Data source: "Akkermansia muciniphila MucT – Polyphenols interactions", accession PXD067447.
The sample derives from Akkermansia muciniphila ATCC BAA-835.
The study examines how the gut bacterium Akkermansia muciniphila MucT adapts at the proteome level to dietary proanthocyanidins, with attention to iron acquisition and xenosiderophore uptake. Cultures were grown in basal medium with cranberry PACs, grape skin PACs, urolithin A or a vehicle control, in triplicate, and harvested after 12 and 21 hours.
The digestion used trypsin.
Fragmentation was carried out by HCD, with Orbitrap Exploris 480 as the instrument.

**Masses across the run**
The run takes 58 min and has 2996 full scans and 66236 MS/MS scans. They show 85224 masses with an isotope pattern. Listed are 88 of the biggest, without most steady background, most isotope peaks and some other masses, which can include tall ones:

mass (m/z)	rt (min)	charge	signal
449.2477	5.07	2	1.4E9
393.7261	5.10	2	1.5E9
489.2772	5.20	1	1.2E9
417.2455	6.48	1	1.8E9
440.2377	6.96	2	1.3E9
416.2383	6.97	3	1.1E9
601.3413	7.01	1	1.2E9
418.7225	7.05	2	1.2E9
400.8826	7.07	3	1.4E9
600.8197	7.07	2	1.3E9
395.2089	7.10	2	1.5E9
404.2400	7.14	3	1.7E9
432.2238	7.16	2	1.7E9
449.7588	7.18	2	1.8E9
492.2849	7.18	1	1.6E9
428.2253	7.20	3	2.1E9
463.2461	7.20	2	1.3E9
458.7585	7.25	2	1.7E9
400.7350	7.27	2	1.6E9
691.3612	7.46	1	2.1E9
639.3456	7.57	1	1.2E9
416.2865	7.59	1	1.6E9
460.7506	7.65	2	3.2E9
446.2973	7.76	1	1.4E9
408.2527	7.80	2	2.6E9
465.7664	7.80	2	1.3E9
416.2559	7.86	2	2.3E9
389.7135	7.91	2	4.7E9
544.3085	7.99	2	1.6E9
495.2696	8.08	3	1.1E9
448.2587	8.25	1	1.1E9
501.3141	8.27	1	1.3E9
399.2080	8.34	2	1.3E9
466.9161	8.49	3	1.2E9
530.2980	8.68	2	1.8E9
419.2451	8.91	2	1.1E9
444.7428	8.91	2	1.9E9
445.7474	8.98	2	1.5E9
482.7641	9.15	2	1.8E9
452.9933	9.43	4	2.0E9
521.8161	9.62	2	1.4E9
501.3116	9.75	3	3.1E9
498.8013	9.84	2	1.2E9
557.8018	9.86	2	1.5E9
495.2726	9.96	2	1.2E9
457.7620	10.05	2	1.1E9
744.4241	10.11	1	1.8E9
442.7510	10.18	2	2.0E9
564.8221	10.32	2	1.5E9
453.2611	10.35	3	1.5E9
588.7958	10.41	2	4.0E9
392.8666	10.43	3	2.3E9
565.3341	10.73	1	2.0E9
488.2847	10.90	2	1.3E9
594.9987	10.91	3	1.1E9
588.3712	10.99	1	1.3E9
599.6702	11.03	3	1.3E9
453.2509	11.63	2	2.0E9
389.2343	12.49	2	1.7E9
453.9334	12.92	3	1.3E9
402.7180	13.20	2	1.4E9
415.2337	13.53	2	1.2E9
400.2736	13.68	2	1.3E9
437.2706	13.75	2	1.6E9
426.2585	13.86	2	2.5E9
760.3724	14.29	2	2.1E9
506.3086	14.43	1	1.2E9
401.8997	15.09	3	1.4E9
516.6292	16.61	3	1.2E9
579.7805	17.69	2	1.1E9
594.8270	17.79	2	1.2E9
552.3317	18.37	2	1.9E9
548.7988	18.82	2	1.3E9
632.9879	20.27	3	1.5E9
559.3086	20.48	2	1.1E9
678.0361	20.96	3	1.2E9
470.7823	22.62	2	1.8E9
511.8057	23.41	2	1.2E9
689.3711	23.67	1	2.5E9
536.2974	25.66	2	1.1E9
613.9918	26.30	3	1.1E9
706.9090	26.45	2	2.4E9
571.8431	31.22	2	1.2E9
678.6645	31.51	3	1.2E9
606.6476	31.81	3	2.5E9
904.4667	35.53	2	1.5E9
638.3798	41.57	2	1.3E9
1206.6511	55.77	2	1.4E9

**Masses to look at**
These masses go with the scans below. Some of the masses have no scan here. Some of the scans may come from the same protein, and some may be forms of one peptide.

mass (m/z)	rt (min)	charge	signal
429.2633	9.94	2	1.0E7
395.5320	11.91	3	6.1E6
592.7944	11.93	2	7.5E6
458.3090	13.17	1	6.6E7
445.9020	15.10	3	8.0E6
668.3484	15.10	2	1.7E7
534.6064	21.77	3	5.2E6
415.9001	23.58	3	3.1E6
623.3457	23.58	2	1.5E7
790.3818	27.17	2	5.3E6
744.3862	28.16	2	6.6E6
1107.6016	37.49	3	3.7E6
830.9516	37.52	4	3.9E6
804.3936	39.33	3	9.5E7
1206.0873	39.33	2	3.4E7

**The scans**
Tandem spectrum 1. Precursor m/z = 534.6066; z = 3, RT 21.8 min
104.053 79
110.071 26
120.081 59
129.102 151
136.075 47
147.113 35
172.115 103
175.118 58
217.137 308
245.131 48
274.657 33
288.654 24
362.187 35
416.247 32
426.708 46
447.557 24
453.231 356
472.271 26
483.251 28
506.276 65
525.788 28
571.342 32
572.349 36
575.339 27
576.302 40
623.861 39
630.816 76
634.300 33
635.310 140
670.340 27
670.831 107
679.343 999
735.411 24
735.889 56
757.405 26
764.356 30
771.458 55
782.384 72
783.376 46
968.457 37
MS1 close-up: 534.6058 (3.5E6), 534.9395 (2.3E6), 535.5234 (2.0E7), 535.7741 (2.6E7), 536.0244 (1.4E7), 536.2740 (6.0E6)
Peaks accounted for:
* 175.118 = y1
* 506.276 = y4
* 635.310 = y5
* 782.384 = y6
* 630.816 = y10++
* 679.343 = y11++
* 453.231 = y11+++
* 735.889 = y12++
* 245.131 = b2
* 670.831 = b11++
* 670.340 = y11-H2O++
* 217.137 = a2
* 576.302 = int. PGRQH
* 104.053 = imm(M)
* 110.071 = imm(H)
* 120.081 = imm(F)
Hits: {"MLPGRQHFELMSR": "very strong, 99%"}
Source protein: D-ribose pyranase (Amuc_2159, B2UPT8)

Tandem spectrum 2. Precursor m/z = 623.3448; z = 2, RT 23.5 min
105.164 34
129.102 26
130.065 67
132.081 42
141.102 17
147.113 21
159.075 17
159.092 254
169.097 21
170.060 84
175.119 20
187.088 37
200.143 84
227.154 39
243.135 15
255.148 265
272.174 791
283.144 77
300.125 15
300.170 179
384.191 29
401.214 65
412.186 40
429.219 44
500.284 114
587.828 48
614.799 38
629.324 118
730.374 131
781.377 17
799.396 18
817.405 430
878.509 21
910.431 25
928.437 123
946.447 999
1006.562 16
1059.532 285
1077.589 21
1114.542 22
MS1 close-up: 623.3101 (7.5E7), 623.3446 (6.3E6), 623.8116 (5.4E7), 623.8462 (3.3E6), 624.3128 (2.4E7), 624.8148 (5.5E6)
Peaks accounted for:
* 147.113 = y1
* 878.509 = y7
* 1006.562 = y8
* 1077.589 = y9
* 587.828 = y10++
* 169.097 = b2
* 129.102 = y1-H2O
* 141.102 = a2
Hits: {"APAQKVEDFLK": "strong, 90%"}
Source protein: FAD dependent oxidoreductase (Amuc_0116, B2ULR7)
Likely also present: WLESTEVEPR/2 at m/z 623.31, with y1 175.119, b2 300.170, y3 401.214, y4 500.284, y5 629.324, y6 730.374, y7 817.405, y8 946.447, y9 1059.532

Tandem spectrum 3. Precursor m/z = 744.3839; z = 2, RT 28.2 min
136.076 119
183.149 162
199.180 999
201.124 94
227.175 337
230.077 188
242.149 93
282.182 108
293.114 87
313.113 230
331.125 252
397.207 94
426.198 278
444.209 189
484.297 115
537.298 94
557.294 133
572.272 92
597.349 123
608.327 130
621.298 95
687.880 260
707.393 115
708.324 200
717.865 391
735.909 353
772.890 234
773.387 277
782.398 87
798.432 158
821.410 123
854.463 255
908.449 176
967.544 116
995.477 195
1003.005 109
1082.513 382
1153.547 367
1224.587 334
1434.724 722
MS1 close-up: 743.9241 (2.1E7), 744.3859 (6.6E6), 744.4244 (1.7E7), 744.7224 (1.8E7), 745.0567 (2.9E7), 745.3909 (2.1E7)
Peaks accounted for:
* 608.327 = y6
* 707.393 = y7
* 854.463 = y8
* 967.544 = y9
* 201.124 = a2
* 136.076 = imm(Y)
Hits: {"EVYEIFVAHGAPR": "strong, 90%"}
Source protein: FAD dependent oxidoreductase (Amuc_0116, B2ULR7)
Likely also present: LINDTIQPLAASSSLSSHYSK/3 at m/z 744.72, with b2 227.175, y3 397.207, b5 557.294, y5 621.298, b7 798.432, y7 821.410, y8 908.449, y9 995.477, y10 1082.513, y11 1153.547, y12 1224.587, y14 1434.724

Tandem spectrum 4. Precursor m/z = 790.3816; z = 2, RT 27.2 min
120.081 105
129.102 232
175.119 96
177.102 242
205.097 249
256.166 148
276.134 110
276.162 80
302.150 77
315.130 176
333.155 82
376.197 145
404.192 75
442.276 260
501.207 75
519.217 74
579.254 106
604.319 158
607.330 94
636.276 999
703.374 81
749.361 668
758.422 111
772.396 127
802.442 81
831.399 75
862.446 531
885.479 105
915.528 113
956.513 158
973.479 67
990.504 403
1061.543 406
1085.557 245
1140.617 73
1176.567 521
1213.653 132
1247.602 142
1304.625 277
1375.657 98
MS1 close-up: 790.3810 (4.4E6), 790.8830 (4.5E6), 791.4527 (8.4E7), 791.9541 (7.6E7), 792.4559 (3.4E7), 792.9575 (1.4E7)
Peaks accounted for:
* 175.119 = y1
* 579.254 = y4
* 636.276 = y5
* 749.361 = y6
* 862.446 = y7
* 990.504 = y8
* 1061.543 = y9
* 1176.567 = y10
* 1247.602 = y11
* 1304.625 = y12
* 1375.657 = y13
* 205.097 = b2
* 276.134 = b3
* 333.155 = b4
* 404.192 = b5
* 519.217 = b6
* 831.399 = b9
* 973.479 = y8-NH3
* 501.207 = b6-H2O
* 177.102 = a2
* 376.197 = a5
* 315.130 = int. DAQ
* 120.081 = imm(F)
Hits: {"GFAGADAQLIGC(pam)ETR": "moderate, 75%", "another sequence or form": "very weak, 25%"}
Source protein: FAD dependent oxidoreductase (Amuc_0116, B2ULR7), if the peptide is right

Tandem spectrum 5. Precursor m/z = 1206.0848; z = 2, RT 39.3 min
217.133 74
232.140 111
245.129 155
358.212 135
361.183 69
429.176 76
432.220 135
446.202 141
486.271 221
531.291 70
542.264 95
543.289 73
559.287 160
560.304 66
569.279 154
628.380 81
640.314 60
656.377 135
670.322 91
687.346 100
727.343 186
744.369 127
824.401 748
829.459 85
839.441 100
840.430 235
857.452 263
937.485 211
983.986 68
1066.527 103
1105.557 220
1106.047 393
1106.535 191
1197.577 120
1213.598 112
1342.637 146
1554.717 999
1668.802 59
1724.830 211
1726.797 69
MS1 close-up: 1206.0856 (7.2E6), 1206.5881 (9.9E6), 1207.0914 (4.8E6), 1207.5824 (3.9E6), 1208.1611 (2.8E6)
Peaks accounted for:
* 232.140 = y2
* 361.183 = y3
* 432.220 = y4
* 569.279 = y5
* 640.314 = y6
* 727.343 = y7
* 824.401 = y8
* 937.485 = y9
* 1066.527 = y10
* 1213.598 = y11
* 1342.637 = y12
* 1554.717 = y14
* 1724.830 = y16
* 446.202 = b4
* 559.287 = b5
* 687.346 = b6
* 744.369 = b7
* 857.452 = b8
* 429.176 = b4-NH3
* 542.264 = b5-NH3
* 670.322 = b6-NH3
* 839.441 = b8-H2O
* 840.430 = b8-NH3
* 531.291 = a5
* 829.459 = a8
* 1197.577 = p-NH3++
* 217.133 = int. PF-CO
* 245.129 = int. PF
* 358.212 = int. PFL
* 486.271 = int. PFLQ
* 543.289 = int. PFLQG
* 656.377 = int. PFLQGL
Hits: {"NSPFLQGLPDEFELPSAHAEGR": "very strong, 99%"}
Source protein: Phosphoribosylformylglycinamidine synthase (Amuc_0535, B2UP03)

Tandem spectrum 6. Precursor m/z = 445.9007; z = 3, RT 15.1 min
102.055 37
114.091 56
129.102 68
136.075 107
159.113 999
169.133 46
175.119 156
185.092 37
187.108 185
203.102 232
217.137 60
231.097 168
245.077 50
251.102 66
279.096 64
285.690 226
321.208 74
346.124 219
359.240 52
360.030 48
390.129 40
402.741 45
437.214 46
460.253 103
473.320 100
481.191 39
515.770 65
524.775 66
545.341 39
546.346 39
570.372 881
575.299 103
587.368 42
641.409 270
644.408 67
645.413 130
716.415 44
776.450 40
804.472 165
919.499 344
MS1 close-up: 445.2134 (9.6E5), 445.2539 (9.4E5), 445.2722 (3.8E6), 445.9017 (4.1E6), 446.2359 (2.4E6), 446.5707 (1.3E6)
Peaks accounted for:
* 175.119 = y1
* 473.320 = y4
* 570.372 = y5
* 285.690 = y5++
* 641.409 = y6
* 321.208 = y6++
* 804.472 = y7
* 402.741 = y7++
* 919.499 = y8
* 460.253 = y8++
* 524.775 = y9++
* 575.299 = y10++
* 187.108 = b2
* 515.770 = y9-H2O++
* 159.113 = a2
* 203.102 = int. TE-CO
* 231.097 = int. TE
* 245.077 = int. ED
* 251.102 = int. DY-CO
* 279.096 = int. DY
* 346.124 = int. TED
* 102.055 = imm(E)
* 136.075 = imm(Y)
Hits: {"SVTEDYAPGIKR": "very strong, 99%"}
Source protein: D-ribose pyranase (Amuc_2159, B2UPT8)

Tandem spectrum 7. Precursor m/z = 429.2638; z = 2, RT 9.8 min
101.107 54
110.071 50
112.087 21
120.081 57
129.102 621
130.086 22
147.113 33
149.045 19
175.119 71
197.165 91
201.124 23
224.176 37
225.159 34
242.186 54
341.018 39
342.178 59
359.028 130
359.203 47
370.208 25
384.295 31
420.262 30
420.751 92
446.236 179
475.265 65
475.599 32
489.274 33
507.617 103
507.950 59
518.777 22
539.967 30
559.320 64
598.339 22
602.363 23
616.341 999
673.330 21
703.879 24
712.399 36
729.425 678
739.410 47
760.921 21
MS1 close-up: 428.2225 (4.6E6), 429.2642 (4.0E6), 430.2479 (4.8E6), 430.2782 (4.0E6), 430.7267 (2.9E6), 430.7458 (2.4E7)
Peaks accounted for:
* 175.119 = y1
* 359.203 = y3
* 446.236 = y4
* 559.320 = y5
* 616.341 = y6
* 729.425 = y7
* 242.186 = b2
* 342.178 = y3-NH3
* 712.399 = y7-NH3
* 224.176 = b2-H2O
* 225.159 = b2-NH3
* 101.107 = a1
* 420.262 = p-H2O++
* 420.751 = p-NH3++
* 201.124 = int. IS
* 112.087 = imm(R-NH3)
Hits: {"KLGISPSR": "very strong, 99%"}
Source protein: FAD dependent oxidoreductase (Amuc_0116, B2ULR7)

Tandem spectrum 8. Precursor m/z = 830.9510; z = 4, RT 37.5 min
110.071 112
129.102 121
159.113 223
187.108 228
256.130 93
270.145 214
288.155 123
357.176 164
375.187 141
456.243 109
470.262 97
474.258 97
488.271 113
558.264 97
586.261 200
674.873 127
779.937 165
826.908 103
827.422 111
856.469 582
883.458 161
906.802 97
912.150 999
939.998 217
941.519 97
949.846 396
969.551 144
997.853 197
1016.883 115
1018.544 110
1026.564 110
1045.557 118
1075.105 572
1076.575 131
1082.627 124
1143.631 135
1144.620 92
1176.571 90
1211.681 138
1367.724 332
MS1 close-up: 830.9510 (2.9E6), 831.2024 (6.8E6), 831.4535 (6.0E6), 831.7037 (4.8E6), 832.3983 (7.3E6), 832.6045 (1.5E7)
Peaks accounted for:
* 856.469 = y7
* 969.551 = y8
* 1082.627 = y9
* 1211.681 = y10
* 674.873 = y11++
* 779.937 = y13++
* 941.519 = y16++
* 1026.564 = y18++
* 1075.105 = y19++
* 1143.631 = y20++
* 1367.724 = y24++
* 912.150 = y24+++
* 949.846 = y25+++
* 1045.557 = y28+++
* 187.108 = b2
* 474.258 = b5
* 883.458 = y15-NH3++
* 256.130 = b3-H2O
* 456.243 = b5-H2O
* 159.113 = a2
* 270.145 = int. SSL-H2O
* 288.155 = int. SSL
* 375.187 = int. SSSL
* 586.261 = int. PTSYH
* 110.071 = imm(H)
Hits: {"VSSSLLPTSYHPGIVSHPLHELLPEGIVWR": "strong, 90%"}
Source protein: FAD dependent oxidoreductase (Amuc_0116, B2ULR7)

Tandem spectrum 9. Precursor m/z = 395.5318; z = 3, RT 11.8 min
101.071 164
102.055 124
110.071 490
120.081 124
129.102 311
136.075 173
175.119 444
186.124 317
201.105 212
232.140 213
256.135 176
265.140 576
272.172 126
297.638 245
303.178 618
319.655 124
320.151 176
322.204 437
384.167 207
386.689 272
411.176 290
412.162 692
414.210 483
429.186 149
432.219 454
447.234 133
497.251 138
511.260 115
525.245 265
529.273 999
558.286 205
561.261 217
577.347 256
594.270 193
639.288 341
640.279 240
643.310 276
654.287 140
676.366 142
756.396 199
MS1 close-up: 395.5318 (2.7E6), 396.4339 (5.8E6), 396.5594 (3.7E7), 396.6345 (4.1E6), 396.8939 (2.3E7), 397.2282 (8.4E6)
Peaks accounted for:
* 175.119 = y1
* 303.178 = y2
* 432.219 = y3
* 529.273 = y4
* 265.140 = y4++
* 643.310 = y5
* 756.396 = y6
* 447.234 = y7++
* 429.186 = b3
* 414.210 = y3-H2O
* 511.260 = y4-H2O
* 256.135 = y4-H2O++
* 411.176 = b3-H2O
* 412.162 = b3-NH3
* 525.245 = b4-NH3
* 639.288 = b5-NH3
* 319.655 = b5-H2O++
* 320.151 = b5-NH3++
* 101.071 = a1
* 102.055 = imm(E)
* 110.071 = imm(H)
* 136.075 = imm(Y)
Hits: {"QYHLNPEQR": "very strong, 99%"}
Source protein: FAD dependent oxidoreductase (Amuc_0116, B2ULR7)

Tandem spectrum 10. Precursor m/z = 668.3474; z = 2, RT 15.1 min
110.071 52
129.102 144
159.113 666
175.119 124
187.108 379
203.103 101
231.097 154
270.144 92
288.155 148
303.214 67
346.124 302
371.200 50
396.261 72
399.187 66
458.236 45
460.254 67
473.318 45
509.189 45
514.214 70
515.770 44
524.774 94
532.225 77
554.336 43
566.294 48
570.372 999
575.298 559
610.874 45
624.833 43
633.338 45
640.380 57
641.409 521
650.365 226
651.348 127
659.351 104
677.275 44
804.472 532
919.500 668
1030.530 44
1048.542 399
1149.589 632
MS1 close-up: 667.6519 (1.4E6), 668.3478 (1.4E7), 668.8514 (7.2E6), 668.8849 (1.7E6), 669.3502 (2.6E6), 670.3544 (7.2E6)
Same neutral mass as scan 6, at another charge and at about the same time. Shared peaks include that scan's y4, y5, y6, y7, y8, y8++, y9++ and y10++.
Peaks accounted for:
* 175.119 = y1
* 303.214 = y2
* 473.318 = y4
* 570.372 = y5
* 641.409 = y6
* 804.472 = y7
* 919.500 = y8
* 460.254 = y8++
* 1048.542 = y9
* 524.774 = y9++
* 1149.589 = y10
* 575.298 = y10++
* 624.833 = y11++
* 187.108 = b2
* 288.155 = b3
* 532.225 = b5
* 1030.530 = y9-H2O
* 515.770 = y9-H2O++
* 566.294 = y10-H2O++
* 270.144 = b3-H2O
* 399.187 = b4-H2O
* 514.214 = b5-H2O
* 677.275 = b6-H2O
* 159.113 = a2
* 203.103 = int. TE-CO
* 231.097 = int. TE
* 346.124 = int. TED
* 396.261 = int. PGIK
* 509.189 = int. TEDY
Hits: {"SVTEDYAPGIKR": "very strong, 99%"}
Source protein: D-ribose pyranase (Amuc_2159, B2UPT8)

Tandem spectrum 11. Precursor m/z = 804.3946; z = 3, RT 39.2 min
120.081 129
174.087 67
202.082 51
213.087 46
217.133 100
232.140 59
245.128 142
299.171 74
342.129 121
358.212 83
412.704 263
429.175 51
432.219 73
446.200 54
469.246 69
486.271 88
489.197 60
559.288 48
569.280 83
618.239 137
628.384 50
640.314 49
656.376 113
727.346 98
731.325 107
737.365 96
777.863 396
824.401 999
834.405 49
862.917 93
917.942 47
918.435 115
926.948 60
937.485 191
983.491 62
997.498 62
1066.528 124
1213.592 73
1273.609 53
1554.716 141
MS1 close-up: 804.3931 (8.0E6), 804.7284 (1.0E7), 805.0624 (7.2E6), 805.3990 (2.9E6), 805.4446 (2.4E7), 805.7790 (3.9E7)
Same neutral mass as scan 5, at another charge and at about the same time. Shared peaks include scan 5's y5, y6, y7, y8, y9, y10, y11 and y14.
Peaks accounted for:
* 232.140 = y2
* 432.219 = y4
* 569.280 = y5
* 640.314 = y6
* 727.346 = y7
* 824.401 = y8
* 412.704 = y8++
* 937.485 = y9
* 469.246 = y9++
* 1066.528 = y10
* 1213.592 = y11
* 1554.716 = y14
* 777.863 = y14++
* 834.405 = y15++
* 862.917 = y16++
* 926.948 = y17++
* 983.491 = y18++
* 737.365 = y20+++
* 202.082 = b2
* 446.200 = b4
* 559.288 = b5
* 917.942 = y17-H2O++
* 918.435 = y17-NH3++
* 429.175 = b4-NH3
* 174.087 = a2
* 213.087 = int. PD
* 217.133 = int. PF-CO
* 245.128 = int. PF
* 299.171 = int. LQG
* 342.129 = int. PDE
* 358.212 = int. PFL
* 486.271 = int. PFLQ
* 489.197 = int. PDEF
* 618.239 = int. PDEFE
* 656.376 = int. PFLQGL
* 731.325 = int. PDEFEL
* 120.081 = imm(F)
Hits: {"NSPFLQGLPDEFELPSAHAEGR": "very strong, 99%"}
Source protein: Phosphoribosylformylglycinamidine synthase (Amuc_0535, B2UP03)

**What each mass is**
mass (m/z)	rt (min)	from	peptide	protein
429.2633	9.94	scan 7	KLGISPSR	FAD dependent oxidoreductase (B2ULR7)
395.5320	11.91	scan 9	QYHLNPEQR	FAD dependent oxidoreductase (B2ULR7)
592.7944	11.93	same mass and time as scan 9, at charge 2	QYHLNPEQR	FAD dependent oxidoreductase (B2ULR7)
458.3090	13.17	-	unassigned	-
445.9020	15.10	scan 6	SVTEDYAPGIKR	D-ribose pyranase (B2UPT8)
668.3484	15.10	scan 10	SVTEDYAPGIKR	D-ribose pyranase (B2UPT8)
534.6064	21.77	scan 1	MLPGRQHFELMSR	D-ribose pyranase (B2UPT8)
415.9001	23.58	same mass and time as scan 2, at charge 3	APAQKVEDFLK	FAD dependent oxidoreductase (B2ULR7)
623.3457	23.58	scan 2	APAQKVEDFLK	FAD dependent oxidoreductase (B2ULR7)
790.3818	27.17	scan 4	GFAGADAQLIGC(pam)ETR (uncertain)	FAD dependent oxidoreductase (B2ULR7), if the peptide is right
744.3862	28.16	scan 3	EVYEIFVAHGAPR	FAD dependent oxidoreductase (B2ULR7)
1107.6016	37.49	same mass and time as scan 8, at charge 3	VSSSLLPTSYHPGIVSHPLHELLPEGIVWR	FAD dependent oxidoreductase (B2ULR7)
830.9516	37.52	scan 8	VSSSLLPTSYHPGIVSHPLHELLPEGIVWR	FAD dependent oxidoreductase (B2ULR7)
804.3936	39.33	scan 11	NSPFLQGLPDEFELPSAHAEGR	Phosphoribosylformylglycinamidine synthase (B2UP03)
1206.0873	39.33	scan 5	NSPFLQGLPDEFELPSAHAEGR	Phosphoribosylformylglycinamidine synthase (B2UP03)

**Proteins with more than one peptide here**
- Scans 1, 6 and 10: 2 peptides of D-ribose pyranase (Amuc_2159, B2UPT8). These scans cover residues 97-108 and 116-128 of its 266 residues.
- Scans 2, 3, 7, 8 and 9: 5 peptides of FAD dependent oxidoreductase (Amuc_0116, B2ULR7). These scans cover residues 31-38, 171-183, 294-302, 405-415 and 418-447 of its 530 residues. Scan 4 may belong here too.